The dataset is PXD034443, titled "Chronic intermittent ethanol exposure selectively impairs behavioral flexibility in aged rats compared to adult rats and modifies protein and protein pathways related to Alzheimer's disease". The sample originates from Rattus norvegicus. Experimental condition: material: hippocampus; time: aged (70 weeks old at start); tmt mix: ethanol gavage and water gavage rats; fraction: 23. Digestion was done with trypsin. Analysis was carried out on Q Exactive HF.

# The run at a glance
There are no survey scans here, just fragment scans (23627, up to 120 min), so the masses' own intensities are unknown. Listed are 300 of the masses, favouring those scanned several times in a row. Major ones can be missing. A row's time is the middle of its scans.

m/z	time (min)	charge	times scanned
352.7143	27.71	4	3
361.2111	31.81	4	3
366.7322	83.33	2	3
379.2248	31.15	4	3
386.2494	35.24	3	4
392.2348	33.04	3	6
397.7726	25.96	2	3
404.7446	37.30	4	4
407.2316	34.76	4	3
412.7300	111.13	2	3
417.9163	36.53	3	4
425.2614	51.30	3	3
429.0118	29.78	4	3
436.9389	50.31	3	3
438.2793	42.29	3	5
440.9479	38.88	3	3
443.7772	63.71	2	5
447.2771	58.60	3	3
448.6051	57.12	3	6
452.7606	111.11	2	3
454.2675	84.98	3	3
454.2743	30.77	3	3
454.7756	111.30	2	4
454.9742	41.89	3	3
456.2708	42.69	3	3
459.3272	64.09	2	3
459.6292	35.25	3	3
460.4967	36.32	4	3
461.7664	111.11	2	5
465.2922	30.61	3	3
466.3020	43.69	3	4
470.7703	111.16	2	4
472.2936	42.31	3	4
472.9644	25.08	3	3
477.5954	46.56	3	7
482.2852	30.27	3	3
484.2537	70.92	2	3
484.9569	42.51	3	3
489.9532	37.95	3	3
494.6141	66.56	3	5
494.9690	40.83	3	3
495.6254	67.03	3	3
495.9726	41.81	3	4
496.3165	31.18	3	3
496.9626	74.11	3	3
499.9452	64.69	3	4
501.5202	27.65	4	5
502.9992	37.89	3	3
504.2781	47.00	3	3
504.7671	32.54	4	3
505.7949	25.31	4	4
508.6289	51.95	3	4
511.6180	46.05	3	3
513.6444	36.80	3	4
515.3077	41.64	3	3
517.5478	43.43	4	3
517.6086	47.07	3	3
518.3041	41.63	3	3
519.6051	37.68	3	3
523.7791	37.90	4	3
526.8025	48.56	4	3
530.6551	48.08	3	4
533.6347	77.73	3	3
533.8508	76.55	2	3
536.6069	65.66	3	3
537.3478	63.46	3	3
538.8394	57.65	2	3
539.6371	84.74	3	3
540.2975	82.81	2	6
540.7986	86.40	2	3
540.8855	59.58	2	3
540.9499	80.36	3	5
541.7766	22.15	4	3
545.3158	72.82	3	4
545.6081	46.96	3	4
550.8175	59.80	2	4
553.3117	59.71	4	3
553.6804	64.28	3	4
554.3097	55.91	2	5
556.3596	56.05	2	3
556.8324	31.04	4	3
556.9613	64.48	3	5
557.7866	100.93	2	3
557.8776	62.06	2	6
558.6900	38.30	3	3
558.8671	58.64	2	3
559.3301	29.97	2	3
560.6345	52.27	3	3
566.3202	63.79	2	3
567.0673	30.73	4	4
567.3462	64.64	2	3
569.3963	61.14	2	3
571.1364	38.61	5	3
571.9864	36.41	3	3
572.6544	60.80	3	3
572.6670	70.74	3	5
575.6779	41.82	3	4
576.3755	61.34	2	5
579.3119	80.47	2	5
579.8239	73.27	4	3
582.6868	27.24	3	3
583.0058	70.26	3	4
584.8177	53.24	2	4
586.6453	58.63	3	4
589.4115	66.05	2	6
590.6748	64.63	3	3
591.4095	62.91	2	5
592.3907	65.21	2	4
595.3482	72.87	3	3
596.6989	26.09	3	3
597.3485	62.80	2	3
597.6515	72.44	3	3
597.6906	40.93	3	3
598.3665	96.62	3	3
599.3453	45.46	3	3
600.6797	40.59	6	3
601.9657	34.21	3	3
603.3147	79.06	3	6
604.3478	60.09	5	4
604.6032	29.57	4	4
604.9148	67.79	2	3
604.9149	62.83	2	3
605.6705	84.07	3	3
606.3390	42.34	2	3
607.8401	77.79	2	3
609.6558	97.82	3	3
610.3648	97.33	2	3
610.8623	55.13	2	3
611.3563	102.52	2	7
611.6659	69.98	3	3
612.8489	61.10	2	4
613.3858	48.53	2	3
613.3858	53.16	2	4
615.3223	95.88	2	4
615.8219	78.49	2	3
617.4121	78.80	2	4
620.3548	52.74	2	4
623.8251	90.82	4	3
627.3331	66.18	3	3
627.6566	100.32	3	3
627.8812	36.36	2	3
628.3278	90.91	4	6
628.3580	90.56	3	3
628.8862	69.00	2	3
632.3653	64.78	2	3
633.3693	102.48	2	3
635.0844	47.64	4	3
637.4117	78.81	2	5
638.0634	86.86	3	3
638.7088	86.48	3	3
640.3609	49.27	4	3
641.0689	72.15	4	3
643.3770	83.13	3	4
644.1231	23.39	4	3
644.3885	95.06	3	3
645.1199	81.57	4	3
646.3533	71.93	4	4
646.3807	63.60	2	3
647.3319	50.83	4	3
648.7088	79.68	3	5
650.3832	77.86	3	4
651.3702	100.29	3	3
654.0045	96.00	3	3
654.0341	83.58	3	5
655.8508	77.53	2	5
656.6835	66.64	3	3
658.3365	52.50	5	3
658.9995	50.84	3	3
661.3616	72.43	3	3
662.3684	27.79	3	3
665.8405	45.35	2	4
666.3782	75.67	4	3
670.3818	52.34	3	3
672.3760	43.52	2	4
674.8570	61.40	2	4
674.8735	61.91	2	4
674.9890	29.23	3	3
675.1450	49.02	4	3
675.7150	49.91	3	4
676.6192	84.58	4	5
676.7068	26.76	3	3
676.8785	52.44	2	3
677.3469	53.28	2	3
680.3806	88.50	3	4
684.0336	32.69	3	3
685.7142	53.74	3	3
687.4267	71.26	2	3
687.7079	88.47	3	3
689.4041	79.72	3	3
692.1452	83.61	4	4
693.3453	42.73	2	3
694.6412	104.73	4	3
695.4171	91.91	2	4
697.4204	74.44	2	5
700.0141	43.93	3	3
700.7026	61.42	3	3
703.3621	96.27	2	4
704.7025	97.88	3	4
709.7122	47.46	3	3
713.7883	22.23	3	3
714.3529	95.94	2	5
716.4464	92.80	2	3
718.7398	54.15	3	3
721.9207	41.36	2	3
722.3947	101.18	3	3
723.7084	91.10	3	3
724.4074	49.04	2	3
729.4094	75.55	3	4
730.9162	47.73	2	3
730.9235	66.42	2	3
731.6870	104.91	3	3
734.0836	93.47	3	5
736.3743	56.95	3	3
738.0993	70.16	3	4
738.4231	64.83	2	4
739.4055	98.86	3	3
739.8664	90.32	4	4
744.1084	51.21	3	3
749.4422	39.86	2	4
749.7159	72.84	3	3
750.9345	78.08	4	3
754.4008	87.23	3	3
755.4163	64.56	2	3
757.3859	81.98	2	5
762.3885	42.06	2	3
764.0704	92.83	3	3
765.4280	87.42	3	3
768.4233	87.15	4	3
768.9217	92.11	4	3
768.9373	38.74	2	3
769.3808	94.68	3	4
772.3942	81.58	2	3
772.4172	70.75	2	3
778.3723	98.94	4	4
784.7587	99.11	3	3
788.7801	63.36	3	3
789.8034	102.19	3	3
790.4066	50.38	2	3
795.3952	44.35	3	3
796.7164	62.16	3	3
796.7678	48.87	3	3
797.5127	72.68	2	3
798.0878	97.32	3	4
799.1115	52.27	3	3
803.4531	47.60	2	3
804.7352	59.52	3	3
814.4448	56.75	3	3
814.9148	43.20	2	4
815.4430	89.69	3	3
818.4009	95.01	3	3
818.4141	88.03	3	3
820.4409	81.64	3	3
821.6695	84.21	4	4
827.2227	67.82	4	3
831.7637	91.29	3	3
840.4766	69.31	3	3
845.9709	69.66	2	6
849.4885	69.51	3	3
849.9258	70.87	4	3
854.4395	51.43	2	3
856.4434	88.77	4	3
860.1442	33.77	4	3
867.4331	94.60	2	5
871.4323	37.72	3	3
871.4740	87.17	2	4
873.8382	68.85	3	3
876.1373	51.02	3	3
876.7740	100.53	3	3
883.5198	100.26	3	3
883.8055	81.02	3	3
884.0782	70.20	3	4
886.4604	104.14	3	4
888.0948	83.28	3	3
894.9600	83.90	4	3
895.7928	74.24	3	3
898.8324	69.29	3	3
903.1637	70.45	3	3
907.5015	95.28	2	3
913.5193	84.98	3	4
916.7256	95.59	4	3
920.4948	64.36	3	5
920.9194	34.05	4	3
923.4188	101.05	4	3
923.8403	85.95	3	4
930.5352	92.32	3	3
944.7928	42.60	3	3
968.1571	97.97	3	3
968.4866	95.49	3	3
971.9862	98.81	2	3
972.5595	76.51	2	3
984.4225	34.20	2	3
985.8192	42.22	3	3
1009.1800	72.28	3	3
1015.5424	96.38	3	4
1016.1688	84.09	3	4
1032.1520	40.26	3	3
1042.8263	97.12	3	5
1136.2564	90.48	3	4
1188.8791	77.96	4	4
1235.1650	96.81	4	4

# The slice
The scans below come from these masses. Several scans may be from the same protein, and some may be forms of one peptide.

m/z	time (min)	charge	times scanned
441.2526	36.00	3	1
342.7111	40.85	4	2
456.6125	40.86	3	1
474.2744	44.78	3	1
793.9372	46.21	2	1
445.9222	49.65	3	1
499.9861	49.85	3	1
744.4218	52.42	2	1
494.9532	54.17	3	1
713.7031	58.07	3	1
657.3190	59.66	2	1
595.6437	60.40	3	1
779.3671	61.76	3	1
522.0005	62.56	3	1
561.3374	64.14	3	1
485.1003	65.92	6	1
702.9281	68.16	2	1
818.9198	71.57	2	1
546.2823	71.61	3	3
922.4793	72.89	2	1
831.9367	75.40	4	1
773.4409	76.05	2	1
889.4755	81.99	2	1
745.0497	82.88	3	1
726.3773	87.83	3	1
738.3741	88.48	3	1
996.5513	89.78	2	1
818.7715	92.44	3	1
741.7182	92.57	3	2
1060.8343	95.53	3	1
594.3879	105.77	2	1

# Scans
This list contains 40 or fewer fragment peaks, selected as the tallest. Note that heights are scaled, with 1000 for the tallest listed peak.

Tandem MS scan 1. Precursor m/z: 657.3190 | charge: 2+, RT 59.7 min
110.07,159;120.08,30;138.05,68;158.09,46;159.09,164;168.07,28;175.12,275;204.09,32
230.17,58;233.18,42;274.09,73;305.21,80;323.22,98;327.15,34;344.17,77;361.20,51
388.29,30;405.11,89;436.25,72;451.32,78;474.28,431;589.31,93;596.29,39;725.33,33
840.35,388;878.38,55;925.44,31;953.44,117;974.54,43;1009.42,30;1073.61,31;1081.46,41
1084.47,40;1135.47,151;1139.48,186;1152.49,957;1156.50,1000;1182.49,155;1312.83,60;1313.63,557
Labelled peaks:
ion	m/z
y1+ +R	175.12
y2+ +W	361.20
y3+ +L	474.28
y4+ +D	589.31
y6+ +C[+57.0215]E	878.38
b1+ +[+304.2071]-M	436.25
b2+ +C[+57.0215]	596.29
b3+ +E	725.33
b4+ +D	840.35
b5+ +L	953.44
y1-NH3+	158.09
y2-NH3+	344.17
a5+	925.44
parent+	1313.63
internal C[+57.0215]ED	405.11
immonium W	159.09
whole tag	305.21
First choice: [+304.2071]-MC[+57.0215]EDLWR
ID confidence: firm, 99%
Source protein: UDP-glucose 4-epimerase (Gale, P18645)

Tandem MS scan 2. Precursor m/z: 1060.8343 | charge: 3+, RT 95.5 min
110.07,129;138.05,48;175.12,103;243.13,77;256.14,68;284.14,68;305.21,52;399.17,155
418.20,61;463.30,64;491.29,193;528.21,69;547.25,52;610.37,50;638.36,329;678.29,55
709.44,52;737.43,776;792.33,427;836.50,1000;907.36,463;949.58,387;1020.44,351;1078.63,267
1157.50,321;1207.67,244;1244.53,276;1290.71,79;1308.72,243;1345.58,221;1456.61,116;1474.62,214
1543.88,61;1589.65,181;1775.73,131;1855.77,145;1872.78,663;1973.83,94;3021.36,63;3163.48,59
Labelled peaks:
ion	m/z
y1+ +R	175.12
y3+ +NE	418.20
y4+ +E	547.25
y5+ +M	678.29
y6+ +N	792.33
y7+ +D	907.36
y8+ +I	1020.44
y9+ +H	1157.50
y10+ +S	1244.53
y11+ +T	1345.58
y12+ +E	1474.62
y13+ +D	1589.65
y14+ +W	1775.73
y15+ +P	1872.78
y16+ +T	1973.83
b1+ +[+304.2071]-W	491.29
b2+ +F	638.36
b3+ +V	737.43
b4+ +V	836.50
b5+ +L	949.58
b6+ +E	1078.63
b7+ +E	1207.67
b8+ +T	1308.72
y12-H2O+	1456.61
y15-NH3+	1855.77
b8-H2O+	1290.71
a1+	463.30
a2+	610.37
a3+	709.44
internal LE	243.13
internal PW-CO	256.14
internal PW	284.14
internal PWD	399.17
internal PWDE	528.21
immonium H	110.07
whole tag	305.21
First choice: [+304.2071]-WFVVLEETPWDETSHIDNMENER
ID confidence: firm, 99%
Source protein: Rho GTPase-activating protein 35 (Arhgap35, P81128)

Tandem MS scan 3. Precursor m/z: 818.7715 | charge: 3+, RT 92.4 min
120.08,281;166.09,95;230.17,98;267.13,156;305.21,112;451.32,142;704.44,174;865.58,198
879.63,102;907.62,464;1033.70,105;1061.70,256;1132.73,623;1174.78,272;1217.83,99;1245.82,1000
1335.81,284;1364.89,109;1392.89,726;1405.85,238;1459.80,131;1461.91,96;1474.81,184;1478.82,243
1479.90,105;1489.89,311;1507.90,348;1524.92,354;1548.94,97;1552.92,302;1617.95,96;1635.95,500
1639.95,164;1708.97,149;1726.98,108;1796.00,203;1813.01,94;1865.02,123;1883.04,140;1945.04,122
Labelled peaks:
ion	m/z
y1+ +F	166.09
y2+ +T	267.13
b3+ +[+304.2071]-K[+304.2071]GL	907.62
b5+ +PQ	1132.73
b6+ +L	1245.82
b7+ +F	1392.89
b8+ +C[+57.0215]	1552.92
b9+ +S	1639.95
b10+ +S	1726.98
b10-H2O+	1708.97
b11-H2O+	1796.00
a3+	879.63
a6+	1217.83
a7+	1364.89
a8+	1524.92
immonium F	120.08
whole tag	305.21
First choice: [+304.2071]-K[+304.2071]GLPQLFC[+57.0215]SSSC[+57.0215]LTTF
ID confidence: firm, 99%
Source protein: Zinc finger MYM-type containing 3 (Zmym3, A0A8I6A895)

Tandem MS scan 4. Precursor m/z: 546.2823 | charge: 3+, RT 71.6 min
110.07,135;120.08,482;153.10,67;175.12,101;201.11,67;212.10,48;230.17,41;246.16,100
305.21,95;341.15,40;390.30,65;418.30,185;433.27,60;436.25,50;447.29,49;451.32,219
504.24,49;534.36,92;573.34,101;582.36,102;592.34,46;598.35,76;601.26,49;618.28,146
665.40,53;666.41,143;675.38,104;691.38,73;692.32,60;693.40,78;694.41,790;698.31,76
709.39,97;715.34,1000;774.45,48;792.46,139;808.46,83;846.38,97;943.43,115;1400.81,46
Labelled peaks:
ion	m/z
y1+ +R	175.12
y2+ +A	246.16
y4+ +EE	504.24
y5+ +N	618.28
y6+ +P	715.34
y7+ +M	846.38
y8+ +P	943.43
b1+ +[+304.2071]-I	418.30
b3+ +EF	694.41
y5-NH3+	601.26
y6-NH3+	698.31
a1+	390.30
a3+	666.41
internal PN	212.10
internal PNE	341.15
immonium F	120.08
whole tag	305.21
First choice: [+304.2071]-IEFPMPNEEAR
ID confidence: firm, 99%
Source protein: 26S proteasome regulatory subunit 6A (Psmc3, Q63569)

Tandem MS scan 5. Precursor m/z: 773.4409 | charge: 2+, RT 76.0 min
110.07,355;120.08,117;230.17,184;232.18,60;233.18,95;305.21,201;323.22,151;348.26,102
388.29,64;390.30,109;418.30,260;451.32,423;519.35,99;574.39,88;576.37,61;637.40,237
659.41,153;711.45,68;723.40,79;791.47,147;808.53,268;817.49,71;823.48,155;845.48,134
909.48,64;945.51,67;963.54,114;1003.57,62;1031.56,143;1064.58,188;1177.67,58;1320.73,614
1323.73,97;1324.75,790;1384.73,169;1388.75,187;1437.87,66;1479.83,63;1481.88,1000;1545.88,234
Labelled peaks:
ion	m/z
y1+ +K[+304.2071]	451.32
y2+ +W	637.40
y3+ +W	823.48
b1+ +[+304.2071]-L	418.30
b2+ +T	519.35
b3+ +G	576.37
b4+ +M[+15.9949]	723.40
b5+ +W	909.48
y5-CH4SO+	963.54
y6-CH4SO+	1064.58
b4-CH4SO+	659.41
b5-CH4SO+	845.48
b6-CH4SO+	1031.56
a1+	390.30
whole tag	305.21
First choice: [+304.2071]-LTGM[+15.9949]WWK[+304.2071]
ID confidence: firm, 99%
Source protein: Mitochondrial adenyl nucleotide antiporter SLC25A23 (Slc25a23, M0R4V4)

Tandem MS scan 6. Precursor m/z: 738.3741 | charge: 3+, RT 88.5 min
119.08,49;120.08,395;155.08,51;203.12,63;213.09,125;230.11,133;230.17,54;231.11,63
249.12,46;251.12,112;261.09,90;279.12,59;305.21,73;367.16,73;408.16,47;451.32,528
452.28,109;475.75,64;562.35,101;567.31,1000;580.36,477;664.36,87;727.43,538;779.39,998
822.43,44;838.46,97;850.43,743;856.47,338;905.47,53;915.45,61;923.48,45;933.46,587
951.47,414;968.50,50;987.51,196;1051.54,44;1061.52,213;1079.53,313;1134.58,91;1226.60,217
Labelled peaks:
ion	m/z
y1+ +K[+304.2071]	451.32
y2+ +E	580.36
y3+ +F	727.43
y4+ +E	856.47
y5+ +M	987.51
y6+ +F	1134.58
b1+ +[+304.2071]-F	452.28
b2+ +D	567.31
b3+ +P	664.36
b4+ +D	779.39
b5+ +A	850.43
b6+ +T	951.47
b7+ +Q	1079.53
b8+ +F	1226.60
y2-H2O+	562.35
y4-H2O+	838.46
b6-H2O+	933.46
b7-H2O+	1061.52
a5+	822.43
a6+	923.48
a7+	1051.54
internal DP	213.09
internal TQ	230.11
internal FM-CO	251.12
internal ME	261.09
internal FM	279.12
internal FME	408.16
immonium F	120.08
whole tag	305.21
First choice: [+304.2071]-FDPDATQFMEFEK[+304.2071]
ID confidence: firm, 99%
Source protein: Sodium channel protein type 1 subunit alpha (Scn1a, P04774)

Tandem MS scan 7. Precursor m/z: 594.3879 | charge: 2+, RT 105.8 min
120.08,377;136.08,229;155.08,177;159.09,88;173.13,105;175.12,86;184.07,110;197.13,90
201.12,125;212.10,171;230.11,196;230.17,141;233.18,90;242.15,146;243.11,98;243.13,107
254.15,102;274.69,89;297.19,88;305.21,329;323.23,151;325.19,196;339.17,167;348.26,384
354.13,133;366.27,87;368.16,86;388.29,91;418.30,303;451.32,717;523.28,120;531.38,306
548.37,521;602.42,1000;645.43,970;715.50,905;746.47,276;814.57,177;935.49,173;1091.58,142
Labelled peaks:
ion	m/z
b1+ +[+304.2071]-L	418.30
b2+ +L	531.38
b3+ +A	602.42
b4+ +L	715.50
b5+ +V	814.57
y2-H2O+	242.15
y2-NH3+	243.13
whole tag	305.21
First choice: [+304.2071]-LLALVNQL
ID confidence: good, 95%
Source protein: DNA mismatch repair protein (Msh6, D4A0U9)

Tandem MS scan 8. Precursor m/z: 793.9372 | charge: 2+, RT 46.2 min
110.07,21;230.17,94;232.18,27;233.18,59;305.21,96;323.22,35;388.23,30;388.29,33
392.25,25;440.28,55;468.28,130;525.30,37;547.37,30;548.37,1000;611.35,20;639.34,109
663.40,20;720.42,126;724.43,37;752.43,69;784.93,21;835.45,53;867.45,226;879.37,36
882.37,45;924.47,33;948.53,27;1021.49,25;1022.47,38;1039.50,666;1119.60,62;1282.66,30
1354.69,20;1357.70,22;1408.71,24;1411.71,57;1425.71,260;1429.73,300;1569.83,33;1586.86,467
Labelled peaks:
ion	m/z
y2+ +PK[+304.2071]	548.37
y3+ +D	663.40
y4+ +G	720.42
y5+ +D	835.45
y6+ +L	948.53
y8+ +GN	1119.60
b1+ +[+304.2071]-Y	468.28
b2+ +G	525.30
b3+ +N	639.34
b4+ +L	752.43
b5+ +D	867.45
b6+ +G	924.47
b7+ +D	1039.50
b7-H2O+	1021.49
b7-NH3+	1022.47
a1+	440.28
a3+	611.35
a4+	724.43
parent-H2O++	784.93
parent+	1586.86
whole tag	305.21
First choice: [+304.2071]-YGNLDGDPK[+304.2071]
ID confidence: firm, 99%
Source protein: Myotubularin related protein 7 (Mtmr7, A0A8I6GGY0)

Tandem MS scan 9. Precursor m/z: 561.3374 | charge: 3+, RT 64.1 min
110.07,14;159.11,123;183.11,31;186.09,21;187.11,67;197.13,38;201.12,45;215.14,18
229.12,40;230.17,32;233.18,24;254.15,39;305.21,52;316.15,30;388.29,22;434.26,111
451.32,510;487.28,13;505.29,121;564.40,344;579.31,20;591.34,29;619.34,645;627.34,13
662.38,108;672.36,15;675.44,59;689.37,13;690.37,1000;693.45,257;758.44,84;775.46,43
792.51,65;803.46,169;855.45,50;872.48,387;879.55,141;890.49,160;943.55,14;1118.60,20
Labelled peaks:
ion	m/z
y1+ +K[+304.2071]	451.32
y2+ +L	564.40
y3+ +E	693.45
y4+ +V	792.51
y5+ +S	879.55
b1+ +[+304.2071]-E	434.26
b2+ +A	505.29
b3+ +N	619.34
b4+ +A	690.37
b5+ +I	803.46
b6+ +S	890.49
b8+ +VE	1118.60
y3-H2O+	675.44
b2-H2O+	487.28
b4-H2O+	672.36
b6-H2O+	872.48
a3+	591.34
a4+	662.38
a5+	775.46
internal SV-CO	159.11
internal IS-H2O	183.11
internal AN	186.09
internal SV	187.11
internal IS	201.12
internal VE	229.12
internal SVE	316.15
whole tag	305.21
First choice: [+304.2071]-EANAISVELK[+304.2071]
ID confidence: firm, 99%
Source protein: Kinesin-like protein KIF1A (Kif1a, F1M4A4) (or a close relative)

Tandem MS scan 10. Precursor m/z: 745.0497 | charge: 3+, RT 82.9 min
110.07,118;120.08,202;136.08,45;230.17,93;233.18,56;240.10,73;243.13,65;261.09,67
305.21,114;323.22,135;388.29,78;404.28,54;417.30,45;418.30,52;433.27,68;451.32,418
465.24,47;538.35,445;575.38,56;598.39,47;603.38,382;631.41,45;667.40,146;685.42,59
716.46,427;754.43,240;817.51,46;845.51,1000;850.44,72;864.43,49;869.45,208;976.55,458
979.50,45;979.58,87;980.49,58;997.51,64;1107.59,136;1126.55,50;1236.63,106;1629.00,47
Labelled peaks:
ion	m/z
y1+ +K[+304.2071]	451.32
y2+ +S	538.35
y3+ +E	667.40
y4+ +S	754.43
y5+ +D	869.45
y6+ +Q	997.51
y7+ +E	1126.55
b1+ +[+304.2071]-Q	433.27
b3+ +GL	603.38
b4+ +L	716.46
b5+ +E	845.51
b6+ +M	976.55
b7+ +M	1107.59
b8+ +E	1236.63
y6-H2O+	979.50
y6-NH3+	980.49
a3+	575.38
a5+	817.51
internal LE	243.13
internal EM	261.09
whole tag	305.21
First choice: [+304.2071]-QGLLEMMEQDSESK[+304.2071]
ID confidence: firm, 99%
Source protein: Phosphatase and actin regulator 3 (Phactr3, Q6RFY2)

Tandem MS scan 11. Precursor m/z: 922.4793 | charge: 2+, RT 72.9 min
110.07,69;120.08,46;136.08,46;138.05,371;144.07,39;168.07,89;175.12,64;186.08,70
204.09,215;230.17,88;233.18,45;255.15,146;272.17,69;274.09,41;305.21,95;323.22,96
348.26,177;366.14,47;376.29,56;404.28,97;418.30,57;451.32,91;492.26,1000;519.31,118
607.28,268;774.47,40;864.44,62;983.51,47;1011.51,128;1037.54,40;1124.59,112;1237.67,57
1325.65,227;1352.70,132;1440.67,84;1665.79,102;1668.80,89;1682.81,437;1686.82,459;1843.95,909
Labelled peaks:
ion	m/z
y1+ +R	175.12
y2+ +P	272.17
y4+ +GY	492.26
y5+ +D	607.28
y9+	1037.54
y12+ +SSN	1325.65
y13+ +D	1440.67
b1+ +[+304.2071]-V	404.28
b2+ +D	519.31
b6+	864.44
b7+ +F	1011.51
b8+ +L	1124.59
b9+ +I	1237.67
b10+ +D	1352.70
y2-NH3+	255.15
a1+	376.29
a7+	983.51
parent+	1843.95
immonium F	120.08
immonium Y	136.08
whole tag	305.21
First choice: [+304.2071]-VDSSNGFLIDGYPR
ID confidence: firm, 99%
Source protein: Adenylate kinase isoenzyme 1 (Ak1, P39069)

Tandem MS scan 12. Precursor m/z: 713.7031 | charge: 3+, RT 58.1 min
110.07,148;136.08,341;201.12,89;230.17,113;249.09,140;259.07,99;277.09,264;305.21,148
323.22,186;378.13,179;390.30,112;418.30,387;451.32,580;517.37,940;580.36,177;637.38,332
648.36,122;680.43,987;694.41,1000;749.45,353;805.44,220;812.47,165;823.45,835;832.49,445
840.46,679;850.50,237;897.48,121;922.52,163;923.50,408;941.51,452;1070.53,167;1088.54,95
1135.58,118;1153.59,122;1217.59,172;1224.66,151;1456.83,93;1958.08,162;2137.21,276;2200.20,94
Labelled peaks:
ion	m/z
y1+ +K[+304.2071]	451.32
y2+ +E	580.36
y3+ +G	637.38
y4+ +G	694.41
y5+ +E	823.45
y6+ +V	922.52
b1+ +[+304.2071]-I	418.30
b2+ +V	517.37
b3+ +Y	680.43
b4+ +C[+57.0215]	840.46
b5+ +T	941.51
b6+ +M[+15.9949]	1088.54
b7+ +E	1217.59
y5-H2O+	805.44
b5-H2O+	923.50
b6-H2O+	1070.53
b7-CH4SO+	1153.59
a1+	390.30
a4+	812.47
internal TM[+15.9949]	249.09
internal M[+15.9949]E-H2O	259.07
internal M[+15.9949]E	277.09
internal TM[+15.9949]E	378.13
immonium Y	136.08
whole tag	305.21
First choice: [+304.2071]-IVYC[+57.0215]TM[+15.9949]EVEGGEK[+304.2071]
ID confidence: firm, 99%
Source protein: Calcium-dependent secretion activator 1 (Cadps, Q62717)

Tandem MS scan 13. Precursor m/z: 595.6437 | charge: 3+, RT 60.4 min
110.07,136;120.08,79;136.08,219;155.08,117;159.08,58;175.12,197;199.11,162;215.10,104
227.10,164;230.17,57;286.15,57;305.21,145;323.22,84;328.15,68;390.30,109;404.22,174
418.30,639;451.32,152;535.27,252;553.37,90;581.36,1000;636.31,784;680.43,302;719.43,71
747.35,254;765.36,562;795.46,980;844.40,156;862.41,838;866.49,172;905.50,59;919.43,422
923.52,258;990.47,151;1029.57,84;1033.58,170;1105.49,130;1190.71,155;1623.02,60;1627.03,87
Labelled peaks:
ion	m/z
y1+ +R	175.12
y3+ +TQ	404.22
y4+ +M	535.27
y5+ +T	636.31
y6+ +E	765.36
y7+ +P	862.41
y8+ +G	919.43
y9+ +A	990.47
y10+ +D	1105.49
b1+ +[+304.2071]-L	418.30
b2+ +Y	581.36
b3+ +V	680.43
b4+ +D	795.46
b5+ +A	866.49
b6+ +G	923.52
y2-NH3+	286.15
y6-H2O+	747.35
y7-H2O+	844.40
b6-H2O+	905.50
a1+	390.30
a2+	553.37
internal GP	155.08
internal PE-CO	199.11
internal VD	215.10
internal PE	227.10
internal PET	328.15
immonium Y	136.08
whole tag	305.21
First choice: [+304.2071]-LYVDAGPETMTQR
ID confidence: firm, 99%
Source protein: Adenylate kinase isoenzyme 1 (Ak1, P39069)

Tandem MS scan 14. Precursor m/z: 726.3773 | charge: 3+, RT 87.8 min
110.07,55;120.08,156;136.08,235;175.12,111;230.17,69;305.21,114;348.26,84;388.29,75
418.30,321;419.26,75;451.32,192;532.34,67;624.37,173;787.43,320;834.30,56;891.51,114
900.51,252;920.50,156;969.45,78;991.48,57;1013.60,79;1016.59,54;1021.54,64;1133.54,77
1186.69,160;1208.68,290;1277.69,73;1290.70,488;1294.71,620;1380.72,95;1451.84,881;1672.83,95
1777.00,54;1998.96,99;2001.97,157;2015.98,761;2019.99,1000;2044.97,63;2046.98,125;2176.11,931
Labelled peaks:
ion	m/z
y1+ +R	175.12
y10+	1016.59
y12+ +GI	1186.69
y14+ +GD[+21.9819]	1380.72
y16+ +YE	1672.83
a1+	348.26
immonium F	120.08
immonium Y	136.08
whole tag	305.21
First choice: [+304.2071]-AEYEGDGIPTVFVAVAGR + a sodium ion in place of a proton (+21.982 Da) (site open)
ID confidence: tentative, 40%
Source protein: Bifunctional phosphoribosylaminoimidazole carboxylase/phosphoribosylaminoimidazole succinocarboxamide synthetase (Paics, P51583), if the peptide is right

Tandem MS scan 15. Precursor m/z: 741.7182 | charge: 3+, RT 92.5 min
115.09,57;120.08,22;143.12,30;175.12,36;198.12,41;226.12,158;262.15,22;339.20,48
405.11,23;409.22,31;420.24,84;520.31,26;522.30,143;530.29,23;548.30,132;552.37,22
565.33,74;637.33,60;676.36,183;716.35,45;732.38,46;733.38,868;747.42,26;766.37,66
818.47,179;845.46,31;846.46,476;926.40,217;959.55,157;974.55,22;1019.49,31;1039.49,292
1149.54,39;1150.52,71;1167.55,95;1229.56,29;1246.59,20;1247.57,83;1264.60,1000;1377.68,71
Labelled peaks:
ion	m/z
y1+ +R	175.12
y2+ +S	262.15
y3+ +F	409.22
y4+ +L	522.30
y5+ +D	637.33
y6+ +E	766.37
y7+ +C[+57.0215]	926.40
y8+ +L	1039.49
y9+ +Q	1167.55
y10+ +P	1264.60
y11+ +I	1377.68
b1+ +[+304.2071]-D	420.24
b2+ +Q	548.30
b3+ +Q	676.36
b4+ +G	733.38
b5+ +I	846.46
b6+ +I	959.55
y9-H2O+	1149.54
y9-NH3+	1150.52
y10-H2O+	1246.59
y10-NH3+	1247.57
b2-H2O+	530.29
b4-NH3+	716.35
a2+	520.31
a5+	818.47
internal PQ-CO	198.12
internal PQ	226.12
internal IPQ	339.20
internal C[+57.0215]ED	405.11
immonium F	120.08
First choice: [+304.2071]-DQQGIIPQLC[+57.0215]EDLFSR
ID confidence: firm, 99%
Source protein: Kinesin-like protein KIF1A (Kif1a, F1M4A4)

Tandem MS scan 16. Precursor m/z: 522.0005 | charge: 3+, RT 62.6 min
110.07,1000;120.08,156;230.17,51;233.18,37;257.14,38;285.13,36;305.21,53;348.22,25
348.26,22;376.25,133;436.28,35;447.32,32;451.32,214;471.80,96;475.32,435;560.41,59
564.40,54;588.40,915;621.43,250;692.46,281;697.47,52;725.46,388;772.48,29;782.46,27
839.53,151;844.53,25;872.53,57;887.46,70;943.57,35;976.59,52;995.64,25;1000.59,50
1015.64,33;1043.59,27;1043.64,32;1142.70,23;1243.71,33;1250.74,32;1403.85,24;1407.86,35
Labelled peaks:
ion	m/z
y1+ +K[+304.2071]	451.32
y2+ +L	564.40
y3+ +G	621.43
y4+ +A	692.46
y5+ +F	839.53
y6+ +H	976.59
b1+ +[+304.2071]-A	376.25
b2+ +V	475.32
b3+ +I	588.40
b4+ +H	725.46
b5+ +F	872.53
b6+ +A	943.57
b7+ +G	1000.59
a1+	348.26
a2+	447.32
a3+	560.41
a4+	697.47
a5+	844.53
internal HF-CO	257.14
internal HF	285.13
immonium H	110.07
immonium F	120.08
whole tag	305.21
First choice: [+304.2071]-AVIHFAGLK[+304.2071]
ID confidence: firm, 99%
Source protein: UDP-glucose 4-epimerase (Gale, P18645)

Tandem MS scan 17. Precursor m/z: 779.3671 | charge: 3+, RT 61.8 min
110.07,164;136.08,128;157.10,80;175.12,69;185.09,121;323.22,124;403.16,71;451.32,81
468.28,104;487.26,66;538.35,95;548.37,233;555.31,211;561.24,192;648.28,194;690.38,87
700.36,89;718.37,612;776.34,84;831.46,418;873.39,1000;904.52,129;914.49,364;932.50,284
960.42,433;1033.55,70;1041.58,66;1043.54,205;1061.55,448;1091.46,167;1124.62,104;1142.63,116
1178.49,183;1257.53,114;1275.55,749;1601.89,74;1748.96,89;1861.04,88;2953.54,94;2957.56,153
Labelled peaks:
ion	m/z
y1+ +R	175.12
y4+ +PC[+57.0215]E	561.24
y5+ +S	648.28
y6+ +Q	776.34
y7+ +P	873.39
y8+ +S	960.42
y9+ +M	1091.46
y10+ +S	1178.49
y11+ +P	1275.55
b1+ +[+304.2071]-Y	468.28
b2+ +S	555.31
b3+ +Y	718.37
b4+ +L	831.46
b5+ +T	932.50
b6+ +E	1061.55
y11-H2O+	1257.53
b3-H2O+	700.36
b5-H2O+	914.49
b6-H2O+	1043.54
a3+	690.38
a6+	1033.55
internal PS-CO	157.10
internal PS	185.09
internal PSMS	403.16
immonium Y	136.08
First choice: [+304.2071]-YSYLTEPSMSPQSPC[+57.0215]ER
ID confidence: firm, 99%
Source protein: Ankyrin 3, epithelial, isoform CRA_d (Ank3, A6JKS1)

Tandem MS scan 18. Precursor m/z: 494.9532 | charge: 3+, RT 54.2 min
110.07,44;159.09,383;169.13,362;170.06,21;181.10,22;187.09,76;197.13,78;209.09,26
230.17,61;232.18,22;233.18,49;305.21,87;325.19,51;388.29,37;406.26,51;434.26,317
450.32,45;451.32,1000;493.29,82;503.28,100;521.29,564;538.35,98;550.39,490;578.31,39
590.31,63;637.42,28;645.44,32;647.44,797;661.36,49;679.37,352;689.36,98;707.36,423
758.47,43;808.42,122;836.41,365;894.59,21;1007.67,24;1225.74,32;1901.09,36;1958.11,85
Labelled peaks:
ion	m/z
y1+ +K[+304.2071]	451.32
y2+ +V	550.39
y3+ +P	647.44
b1+ +[+304.2071]-E	434.26
b2+ +S	521.29
b3+ +W	707.36
b4+ +E	836.41
y4-H2O+	758.47
b2-H2O+	503.28
b3-H2O+	689.36
a1+	406.26
a2+	493.29
a3+	679.37
a4+	808.42
internal PV-CO	169.13
internal PV	197.13
immonium W	159.09
whole tag	305.21
First choice: [+304.2071]-ESWEPVK[+304.2071]
ID confidence: firm, 99%
Source protein: a variant or close relative of Calcium-dependent secretion activator 1 (Cadps, Q62717)

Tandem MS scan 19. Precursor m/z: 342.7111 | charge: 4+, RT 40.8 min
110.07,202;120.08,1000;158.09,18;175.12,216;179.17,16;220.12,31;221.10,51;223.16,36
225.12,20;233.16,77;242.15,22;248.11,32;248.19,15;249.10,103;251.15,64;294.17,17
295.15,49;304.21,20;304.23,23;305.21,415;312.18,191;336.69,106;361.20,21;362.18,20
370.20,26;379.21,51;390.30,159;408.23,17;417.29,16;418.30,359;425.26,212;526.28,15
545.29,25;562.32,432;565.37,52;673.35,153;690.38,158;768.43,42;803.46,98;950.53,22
Labelled peaks:
ion	m/z
y1+ +R	175.12
y2+ +H	312.18
y3+ +I	425.26
y4+ +H	562.32
y5+ +Q	690.38
y6+ +L	803.46
y7+ +F	950.53
b1+ +[+304.2071]-L	418.30
b2+ +F	565.37
y1-NH3+	158.09
y2-H2O+	294.17
y2-NH3+	295.15
y3-NH3+	408.23
y4-NH3+	545.29
y5-NH3+	673.35
a1+	390.30
internal LQ	242.15
internal LQH	379.21
internal FLQH	526.28
immonium H	110.07
immonium F	120.08
whole tag	305.21
First choice: [+304.2071]-LFLQHIHR
ID confidence: firm, 99%
Source protein: Rho GTPase-activating protein 35 (Arhgap35, P81128)

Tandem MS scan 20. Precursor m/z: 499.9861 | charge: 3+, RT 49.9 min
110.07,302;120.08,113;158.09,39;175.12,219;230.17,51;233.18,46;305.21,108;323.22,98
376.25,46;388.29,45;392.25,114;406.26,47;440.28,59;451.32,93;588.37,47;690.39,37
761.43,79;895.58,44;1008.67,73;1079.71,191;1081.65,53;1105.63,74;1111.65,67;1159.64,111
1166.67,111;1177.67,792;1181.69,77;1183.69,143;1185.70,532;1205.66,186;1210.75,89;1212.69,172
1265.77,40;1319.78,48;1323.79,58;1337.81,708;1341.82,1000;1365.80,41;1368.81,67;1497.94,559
Labelled peaks:
ion	m/z
y1+ +R	175.12
y6+	690.39
y7+ +A	761.43
b3+ +[+304.2071]-K[+304.2071]AS	895.58
b4+ +L	1008.67
b5+ +A	1079.71
b6+ +M	1210.75
y1-NH3+	158.09
parent+	1497.94
whole tag	305.21
First choice: [+304.2071]-K[+304.2071]ASLAMLR
ID confidence: good, 90%
Source protein: Rho GTPase-activating protein 35 (Arhgap35, P81128)

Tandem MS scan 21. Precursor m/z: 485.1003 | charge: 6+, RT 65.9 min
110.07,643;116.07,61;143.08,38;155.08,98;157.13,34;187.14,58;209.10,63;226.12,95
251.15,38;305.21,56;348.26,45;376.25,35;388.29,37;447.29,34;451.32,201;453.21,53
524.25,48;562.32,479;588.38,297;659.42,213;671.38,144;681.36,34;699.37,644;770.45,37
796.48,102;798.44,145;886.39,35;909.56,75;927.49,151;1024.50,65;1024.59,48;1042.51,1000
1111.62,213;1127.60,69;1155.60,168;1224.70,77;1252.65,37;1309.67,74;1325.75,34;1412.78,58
Labelled peaks:
ion	m/z
y1+ +K[+304.2071]	451.32
y2+ +H	588.38
y3+ +A	659.42
y4+ +H	796.48
y5+ +L	909.56
y6+ +D	1024.59
y7+ +S	1111.62
y8+ +L	1224.70
y9+ +T	1325.75
y10+ +S	1412.78
b1+ +[+304.2071]-A	376.25
b2+ +A	447.29
b3+ +D	562.32
b4+ +H	699.37
b5+ +V	798.44
b6+ +E	927.49
b7+ +D	1042.51
b8+ +L	1155.60
b9+ +P	1252.65
b10+ +G	1309.67
b4-H2O+	681.36
b7-H2O+	1024.50
a1+	348.26
a4+	671.38
a5+	770.45
a8+	1127.60
internal PG	155.08
internal HA	209.10
internal PGA	226.12
internal LH	251.15
internal SDLH	453.21
immonium H	110.07
whole tag	305.21
First choice: [+304.2071]-AADHVEDLPGALSTLSDLHAHK[+304.2071]
ID confidence: firm, 99%
Source protein: Hemoglobin subunit alpha-1/2 (Hba1, P01946) (or a close relative)

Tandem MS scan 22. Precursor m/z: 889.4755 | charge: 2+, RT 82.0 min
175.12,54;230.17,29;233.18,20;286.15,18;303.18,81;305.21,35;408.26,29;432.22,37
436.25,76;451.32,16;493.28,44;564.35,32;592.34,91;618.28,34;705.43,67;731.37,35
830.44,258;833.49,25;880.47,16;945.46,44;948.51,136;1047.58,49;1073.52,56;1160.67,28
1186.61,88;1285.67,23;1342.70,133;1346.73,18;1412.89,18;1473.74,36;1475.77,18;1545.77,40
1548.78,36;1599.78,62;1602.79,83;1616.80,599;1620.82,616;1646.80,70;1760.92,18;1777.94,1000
Labelled peaks:
ion	m/z
y1+ +R	175.12
y2+ +Q	303.18
y3+ +E	432.22
y5+ +GE	618.28
y6+ +L	731.37
y7+ +V	830.44
y8+ +D	945.46
y9+ +Q	1073.52
y10+ +I	1186.61
y11+ +V	1285.67
y12+ +G	1342.70
b1+ +[+304.2071]-M	436.25
b2+ +G	493.28
b3+ +V	592.34
b4+ +I	705.43
b5+ +Q	833.49
b6+ +D	948.51
b7+ +V	1047.58
b8+ +L	1160.67
b10+ +GE	1346.73
b11+ +E	1475.77
y2-NH3+	286.15
a1+	408.26
a3+	564.35
parent-H2O++	880.47
parent+	1777.94
whole tag	305.21
First choice: [+304.2071]-MGVIQDVLGEEQR
ID confidence: firm, 99%
Source protein: Rho GTPase-activating protein 35 (Arhgap35, P81128)

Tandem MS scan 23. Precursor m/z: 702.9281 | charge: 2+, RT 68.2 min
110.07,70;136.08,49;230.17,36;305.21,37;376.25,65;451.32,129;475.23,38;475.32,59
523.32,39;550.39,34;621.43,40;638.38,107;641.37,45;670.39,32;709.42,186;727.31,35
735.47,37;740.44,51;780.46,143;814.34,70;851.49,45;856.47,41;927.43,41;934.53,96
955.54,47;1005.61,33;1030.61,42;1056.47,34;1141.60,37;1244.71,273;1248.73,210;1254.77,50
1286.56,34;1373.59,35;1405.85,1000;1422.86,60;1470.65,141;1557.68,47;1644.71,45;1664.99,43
Labelled peaks:
ion	m/z
y1+ +K[+304.2071]	451.32
y2+ +V	550.39
y3+ +A	621.43
y4+ +N	735.47
b1+ +[+304.2071]-A	376.25
b2+ +F	523.32
b3+ +F	670.39
whole tag	305.21
First choice: [+304.2071]-AFFNAVK[+304.2071]
ID confidence: good, 90%
Source protein: Calcium-dependent secretion activator 1 (Cadps, Q62717)
Looks chimeric with: [+304.2071]-GLYAAATVISSPSTEELSHDQGDR (4+), giving y4+ 475.23, b2+ 475.32, b3+ 638.38, b4+ 709.42, y6+ 727.31, b5+ 780.46, y7+ 814.34, b6+ 851.49, y8+ 927.43, y9+ 1056.47, y11+ 1286.56, y12+ 1373.59, y13+ 1470.65, y14+ 1557.68, y15+ 1644.71

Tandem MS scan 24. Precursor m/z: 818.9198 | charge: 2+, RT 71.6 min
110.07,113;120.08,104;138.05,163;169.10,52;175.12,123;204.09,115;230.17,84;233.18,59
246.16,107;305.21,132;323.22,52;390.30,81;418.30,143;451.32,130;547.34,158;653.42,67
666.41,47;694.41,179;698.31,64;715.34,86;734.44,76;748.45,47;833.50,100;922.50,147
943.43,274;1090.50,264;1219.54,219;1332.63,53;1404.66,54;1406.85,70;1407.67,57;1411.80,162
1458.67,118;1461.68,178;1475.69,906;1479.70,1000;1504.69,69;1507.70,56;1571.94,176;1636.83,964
The same neutral mass as scan 4, at another charge and at about the same time. Recurring here: that scan's b1+, b3+, y1+, y2+, y6+ and y8+.
Labelled peaks:
ion	m/z
y1+ +R	175.12
y2+ +A	246.16
y6+	715.34
y8+ +PM	943.43
y9+ +F	1090.50
y10+ +E	1219.54
b1+ +[+304.2071]-I	418.30
b2+ +E	547.34
b3+ +F	694.41
b5+ +PM	922.50
y6-NH3+	698.31
a1+	390.30
a3+	666.41
parent+	1636.83
immonium F	120.08
whole tag	305.21
First choice: [+304.2071]-IEFPMPNEEAR
ID confidence: firm, 99%
Source protein: 26S proteasome regulatory subunit 6A (Psmc3, Q63569)

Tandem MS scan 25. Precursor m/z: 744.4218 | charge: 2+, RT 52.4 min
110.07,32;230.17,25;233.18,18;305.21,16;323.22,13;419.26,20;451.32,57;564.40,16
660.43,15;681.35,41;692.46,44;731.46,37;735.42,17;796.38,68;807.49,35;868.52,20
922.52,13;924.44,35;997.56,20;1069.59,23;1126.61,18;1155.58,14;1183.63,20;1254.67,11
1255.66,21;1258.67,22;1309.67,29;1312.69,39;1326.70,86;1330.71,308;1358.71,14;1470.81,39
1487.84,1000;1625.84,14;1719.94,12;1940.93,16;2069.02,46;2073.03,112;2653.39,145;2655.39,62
Labelled peaks:
ion	m/z
y1+ +K[+304.2071]	451.32
y2+ +L	564.40
y3+ +Q	692.46
y4+ +D	807.49
y5+ +D	922.52
y6+ +F	1069.59
b1+ +[+304.2071]-N	419.26
b3+ +FD	681.35
b4+ +D	796.38
b5+ +Q	924.44
parent-H2O++	735.42
parent+	1487.84
whole tag	305.21
First choice: [+304.2071]-NFDDQLK[+304.2071]
ID confidence: good, 90%
Source protein: Rho GTPase-activating protein 35 (Arhgap35, P81128)

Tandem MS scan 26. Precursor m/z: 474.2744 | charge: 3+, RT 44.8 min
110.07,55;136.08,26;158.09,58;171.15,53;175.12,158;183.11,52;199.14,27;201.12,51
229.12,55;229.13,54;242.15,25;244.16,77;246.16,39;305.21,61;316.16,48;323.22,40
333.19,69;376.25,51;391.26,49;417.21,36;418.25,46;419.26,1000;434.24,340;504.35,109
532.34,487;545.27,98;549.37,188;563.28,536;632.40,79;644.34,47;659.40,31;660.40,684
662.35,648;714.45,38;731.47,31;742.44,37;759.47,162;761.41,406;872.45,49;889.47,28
Labelled peaks:
ion	m/z
y1+ +R	175.12
y2+ +A	246.16
y3+ +S	333.19
y4+ +T	434.24
y5+ +E	563.28
y6+ +V	662.35
y7+ +V	761.41
y8+ +Q	889.47
b1+ +[+304.2071]-N	419.26
b2+ +L	532.34
b3+ +Q	660.40
b4+ +V	759.47
y1-NH3+	158.09
y2-NH3+	229.13
y3-NH3+	316.16
y4-NH3+	417.21
y5-H2O+	545.27
y6-H2O+	644.34
y8-NH3+	872.45
b4-NH3+	742.44
a1+	391.26
a2+	504.35
a3+	632.40
a4+	731.47
internal VV-CO	171.15
internal VV	199.14
internal VE-CO	201.12
internal VE	229.12
internal LQ	242.15
whole tag	305.21
First choice: [+304.2071]-NLQVVETSAR
ID confidence: firm, 99%
Source protein: Rho GTPase-activating protein 35 (Arhgap35, P81128)

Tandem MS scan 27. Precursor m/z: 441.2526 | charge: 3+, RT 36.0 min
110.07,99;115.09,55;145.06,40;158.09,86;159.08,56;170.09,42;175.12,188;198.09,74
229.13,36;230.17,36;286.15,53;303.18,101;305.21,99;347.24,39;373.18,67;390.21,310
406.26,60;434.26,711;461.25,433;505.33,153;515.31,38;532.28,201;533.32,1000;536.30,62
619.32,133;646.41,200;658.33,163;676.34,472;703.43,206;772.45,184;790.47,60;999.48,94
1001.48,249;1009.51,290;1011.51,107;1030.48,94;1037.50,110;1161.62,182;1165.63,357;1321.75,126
Labelled peaks:
ion	m/z
y1+ +R	175.12
y3+ +GA	303.18
y4+ +S	390.21
y5+ +A	461.25
y6+ +A	532.28
y7+ +S	619.32
y8+ +G	676.34
b1+ +[+304.2071]-E	434.26
b2+ +V	533.32
b3+ +L	646.41
b4+ +G	703.43
b5+ +S	790.47
y1-NH3+	158.09
y2-NH3+	229.13
y3-NH3+	286.15
y4-NH3+	373.18
y8-H2O+	658.33
b2-H2O+	515.31
b5-H2O+	772.45
a1+	406.26
a2+	505.33
internal GS	145.06
internal SA	159.08
whole tag	305.21
First choice: [+304.2071]-EVLGSAASGAR
ID confidence: firm, 99%
Source protein: Calcium-dependent secretion activator 1 (Cadps, Q62717)

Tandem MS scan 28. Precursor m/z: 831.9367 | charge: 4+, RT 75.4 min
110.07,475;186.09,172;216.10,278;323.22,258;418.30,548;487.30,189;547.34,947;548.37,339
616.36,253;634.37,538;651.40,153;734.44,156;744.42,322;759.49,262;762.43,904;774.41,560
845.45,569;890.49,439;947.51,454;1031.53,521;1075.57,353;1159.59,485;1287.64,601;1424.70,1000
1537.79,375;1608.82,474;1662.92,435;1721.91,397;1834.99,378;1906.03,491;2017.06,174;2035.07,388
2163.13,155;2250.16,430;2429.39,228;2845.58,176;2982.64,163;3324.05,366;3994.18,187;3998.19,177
Labelled peaks:
ion	m/z
y4+	487.30
y7+ +GTE	774.41
y8+ +A	845.45
y9+ +W	1031.53
y10+ +Q	1159.59
y11+ +Q	1287.64
y12+ +H	1424.70
y13+ +L	1537.79
y14+ +A	1608.82
y15+ +L	1721.91
y16+ +L	1834.99
y17+ +A	1906.03
y18+ +E	2035.07
y19+ +Q	2163.13
y20+ +S	2250.16
b1+ +[+304.2071]-L	418.30
b2+ +E	547.34
b3+ +S	634.37
b4+ +Q	762.43
b5+ +Q	890.49
b6+ +G	947.51
b7+ +Q	1075.57
y18-H2O+	2017.06
b3-H2O+	616.36
b4-H2O+	744.42
a4+	734.44
internal QG	186.09
internal SQ	216.10
immonium H	110.07
First choice: [+304.2071]-LESQQGQSQEALLALHQQWAGTEAQLR
ID confidence: firm, 99%
Source protein: Myosin phosphatase Rho interacting protein (Mprip, A0A0G2JUR5)

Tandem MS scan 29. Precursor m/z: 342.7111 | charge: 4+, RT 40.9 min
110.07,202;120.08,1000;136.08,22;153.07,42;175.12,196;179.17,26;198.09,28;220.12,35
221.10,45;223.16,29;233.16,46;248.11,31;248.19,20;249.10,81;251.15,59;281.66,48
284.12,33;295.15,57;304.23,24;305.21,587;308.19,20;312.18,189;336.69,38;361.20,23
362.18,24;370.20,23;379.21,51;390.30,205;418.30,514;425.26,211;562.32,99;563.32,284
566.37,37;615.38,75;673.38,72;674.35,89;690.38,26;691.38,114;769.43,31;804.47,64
The same precursor as scan 19 and at about the same time. The peaks in common include scan 19's b1+, y1+, y2+, y3+, y4+ and y5+.
Labelled peaks:
ion	m/z
y1+ +R	175.12
y2+ +H	312.18
y3+ +I	425.26
y4+ +H	562.32
y4++	281.66
y5+ +Q	690.38
b1+ +[+304.2071]-L	418.30
y2-NH3+	295.15
a1+	390.30
internal LQH	379.21
immonium H	110.07
immonium F	120.08
whole tag	305.21
First choice: [+304.2071]-LFLQHIHR
ID confidence: firm, 99%
Source protein: Rho GTPase-activating protein 35 (Arhgap35, P81128)

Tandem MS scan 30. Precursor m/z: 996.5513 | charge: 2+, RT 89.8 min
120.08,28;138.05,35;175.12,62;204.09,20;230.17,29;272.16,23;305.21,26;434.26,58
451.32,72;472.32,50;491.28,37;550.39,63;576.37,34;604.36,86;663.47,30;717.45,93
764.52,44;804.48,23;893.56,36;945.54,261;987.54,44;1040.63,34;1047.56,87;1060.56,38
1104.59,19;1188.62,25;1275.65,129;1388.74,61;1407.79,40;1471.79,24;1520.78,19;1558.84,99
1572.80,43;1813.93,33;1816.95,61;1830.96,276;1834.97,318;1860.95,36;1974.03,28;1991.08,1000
Labelled peaks:
ion	m/z
y1+ +R	175.12
y4+ +ALL	472.32
y9+	945.54
y10+ +D	1060.56
y11+ +Q	1188.62
y12+ +S	1275.65
y13+ +I	1388.74
y15+ +GL	1558.84
b1+ +[+304.2071]-E	434.26
b2+ +G	491.28
b3+ +L	604.36
b4+ +I	717.45
b5+ +S	804.48
b7+ +QD	1047.56
b8+ +G	1104.59
b12+	1520.78
a3+	576.37
parent-H2O++	987.54
whole tag	305.21
First choice: [+304.2071]-EGLISQDGSSLEALLR
ID confidence: firm, 99%
Source protein: Double PHD fingers 2 (Dpf2, A0ABK0LDI8)

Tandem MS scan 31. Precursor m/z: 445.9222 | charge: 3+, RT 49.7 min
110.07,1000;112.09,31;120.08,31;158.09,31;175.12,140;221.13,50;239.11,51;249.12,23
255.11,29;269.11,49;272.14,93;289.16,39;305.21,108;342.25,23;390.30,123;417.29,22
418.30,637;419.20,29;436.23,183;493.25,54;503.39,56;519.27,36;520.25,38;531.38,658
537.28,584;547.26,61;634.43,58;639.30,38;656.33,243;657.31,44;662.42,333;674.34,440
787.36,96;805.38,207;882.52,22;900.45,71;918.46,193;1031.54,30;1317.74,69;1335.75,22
Labelled peaks:
ion	m/z
y1+ +R	175.12
y2+ +N	289.16
y3+ +F	436.23
y4+ +T	537.28
y5+ +H	674.34
y6+ +M	805.38
y7+ +L	918.46
b1+ +[+304.2071]-L	418.30
b2+ +L	531.38
b3+ +M	662.42
y1-NH3+	158.09
y2-NH3+	272.14
y3-NH3+	419.20
y4-H2O+	519.27
y4-NH3+	520.25
y5-H2O+	656.33
y5-NH3+	657.31
y6-H2O+	787.36
y7-H2O+	900.45
b5-H2O+	882.52
a1+	390.30
a2+	503.39
a3+	634.43
parent+	1335.75
internal TF-CO	221.13
internal HT	239.11
internal TF	249.12
internal MH	269.11
immonium H	110.07
immonium R-NH3	112.09
immonium F	120.08
whole tag	305.21
First choice: [+304.2071]-LLMHTFNR
ID confidence: firm, 99%
Source protein: Kinesin-like protein KIF1A (Kif1a, F1M4A4)

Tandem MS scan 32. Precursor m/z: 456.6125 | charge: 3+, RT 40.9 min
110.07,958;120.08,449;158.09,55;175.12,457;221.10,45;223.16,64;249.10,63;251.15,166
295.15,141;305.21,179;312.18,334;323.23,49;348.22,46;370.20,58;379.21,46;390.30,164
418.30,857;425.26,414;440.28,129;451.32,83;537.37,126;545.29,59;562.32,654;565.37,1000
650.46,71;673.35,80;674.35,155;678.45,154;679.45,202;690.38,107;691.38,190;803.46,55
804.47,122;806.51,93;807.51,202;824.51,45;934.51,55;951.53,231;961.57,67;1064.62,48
The same neutral mass as scan 19, in a different charge state and at about the same time. The peaks in common include scan 19's b1+, b2+, y1+, y2+, y3+, y4+, y5+ and y6+.
Labelled peaks:
ion	m/z
y1+ +R	175.12
y2+ +H	312.18
y3+ +I	425.26
y4+ +H	562.32
y5+ +Q	690.38
y6+ +L	803.46
b1+ +[+304.2071]-L	418.30
b2+ +F	565.37
b3+ +L	678.45
b4+ +Q	806.51
y1-NH3+	158.09
y2-NH3+	295.15
y4-NH3+	545.29
y5-NH3+	673.35
a1+	390.30
a2+	537.37
a3+	650.46
internal LQH	379.21
immonium H	110.07
immonium F	120.08
whole tag	305.21
First choice: [+304.2071]-LFLQHIHR
ID confidence: firm, 99%
Source protein: Rho GTPase-activating protein 35 (Arhgap35, P81128)

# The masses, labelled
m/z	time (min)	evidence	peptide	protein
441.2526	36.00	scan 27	[+304.2071]-EVLGSAASGAR	Cadps
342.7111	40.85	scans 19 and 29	[+304.2071]-LFLQHIHR	Arhgap35
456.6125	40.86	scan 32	[+304.2071]-LFLQHIHR	Arhgap35
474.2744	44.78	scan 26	[+304.2071]-NLQVVETSAR	Arhgap35
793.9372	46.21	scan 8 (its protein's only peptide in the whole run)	[+304.2071]-YGNLDGDPK[+304.2071]	Mtmr7 (rests on one peptide)
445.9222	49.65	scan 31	[+304.2071]-LLMHTFNR	Kif1a
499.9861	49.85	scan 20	[+304.2071]-K[+304.2071]ASLAMLR	Arhgap35
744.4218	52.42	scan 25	[+304.2071]-NFDDQLK[+304.2071]	Arhgap35
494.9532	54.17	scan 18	[+304.2071]-ESWEPVK[+304.2071]	a variant or close relative of Cadps
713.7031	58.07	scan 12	[+304.2071]-IVYC[+57.0215]TM[+15.9949]EVEGGEK[+304.2071]	Cadps
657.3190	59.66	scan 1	[+304.2071]-MC[+57.0215]EDLWR	Gale
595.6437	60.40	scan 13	[+304.2071]-LYVDAGPETMTQR	Ak1
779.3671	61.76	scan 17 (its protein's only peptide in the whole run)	[+304.2071]-YSYLTEPSMSPQSPC[+57.0215]ER	Ank3 (rests on one peptide)
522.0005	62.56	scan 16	[+304.2071]-AVIHFAGLK[+304.2071]	Gale
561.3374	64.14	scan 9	[+304.2071]-EANAISVELK[+304.2071]	Kif1a (or a close relative)
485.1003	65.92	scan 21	[+304.2071]-AADHVEDLPGALSTLSDLHAHK[+304.2071]	Hba1 (or a close relative)
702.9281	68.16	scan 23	[+304.2071]-AFFNAVK[+304.2071]	Cadps
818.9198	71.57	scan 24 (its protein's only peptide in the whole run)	[+304.2071]-IEFPMPNEEAR	Psmc3 (rests on one peptide)
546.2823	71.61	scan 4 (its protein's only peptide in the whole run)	[+304.2071]-IEFPMPNEEAR	Psmc3 (rests on one peptide)
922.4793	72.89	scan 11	[+304.2071]-VDSSNGFLIDGYPR	Ak1
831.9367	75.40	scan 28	[+304.2071]-LESQQGQSQEALLALHQQWAGTEAQLR	Mprip
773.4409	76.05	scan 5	[+304.2071]-LTGM[+15.9949]WWK[+304.2071]	Slc25a23
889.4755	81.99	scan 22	[+304.2071]-MGVIQDVLGEEQR	Arhgap35
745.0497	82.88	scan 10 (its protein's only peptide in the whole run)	[+304.2071]-QGLLEMMEQDSESK[+304.2071]	Phactr3 (rests on one peptide)
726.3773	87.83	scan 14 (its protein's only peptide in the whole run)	[+304.2071]-AEYEGDGIPTVFVAVAGR with a sodium ion in place of a proton (+21.982 Da) (unlocalised) (only a guess)	Paics, if the peptide is right (rests on one peptide)
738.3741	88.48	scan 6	[+304.2071]-FDPDATQFMEFEK[+304.2071]	Scn1a
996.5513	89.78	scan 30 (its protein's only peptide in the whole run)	[+304.2071]-EGLISQDGSSLEALLR	Dpf2 (rests on one peptide)
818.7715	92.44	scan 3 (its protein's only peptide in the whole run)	[+304.2071]-K[+304.2071]GLPQLFC[+57.0215]SSSC[+57.0215]LTTF	Zmym3 (rests on one peptide)
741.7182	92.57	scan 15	[+304.2071]-DQQGIIPQLC[+57.0215]EDLFSR	Kif1a
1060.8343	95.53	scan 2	[+304.2071]-WFVVLEETPWDETSHIDNMENER	Arhgap35
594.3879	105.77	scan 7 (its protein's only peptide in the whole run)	[+304.2071]-LLALVNQL	Msh6 (rests on one peptide)

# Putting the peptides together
- Scans 1 and 16: 2 peptides of UDP-glucose 4-epimerase (Gale, P18645). These scans cover residues 84-92 and 328-334 of its 347 residues.
- Scans 2, 19, 20, 22, 25, 26, 29 and 32: 6 peptides of Rho GTPase-activating protein 35 (Arhgap35, P81128). These scans cover residues 173-179, 222-231, 320-327, 379-401, 517-529 and 864-871 of its 1499 residues.
- Scans 9, 15 and 31: 3 peptides of Kinesin-like protein KIF1A (Kif1a, F1M4A4). These scans cover residues 114-129, 744-753 and 1475-1482 of its 1707 residues. 1 of the peptides could also come from a close relative.
- Scans 11 and 13: 2 peptides of Adenylate kinase isoenzyme 1 (Ak1, P39069). These scans cover residues 84-97 and 116-128 of its 194 residues.
- Scans 12, 18, 23 and 27: 4 peptides of Calcium-dependent secretion activator 1 (Cadps, Q62717) or of its close relatives.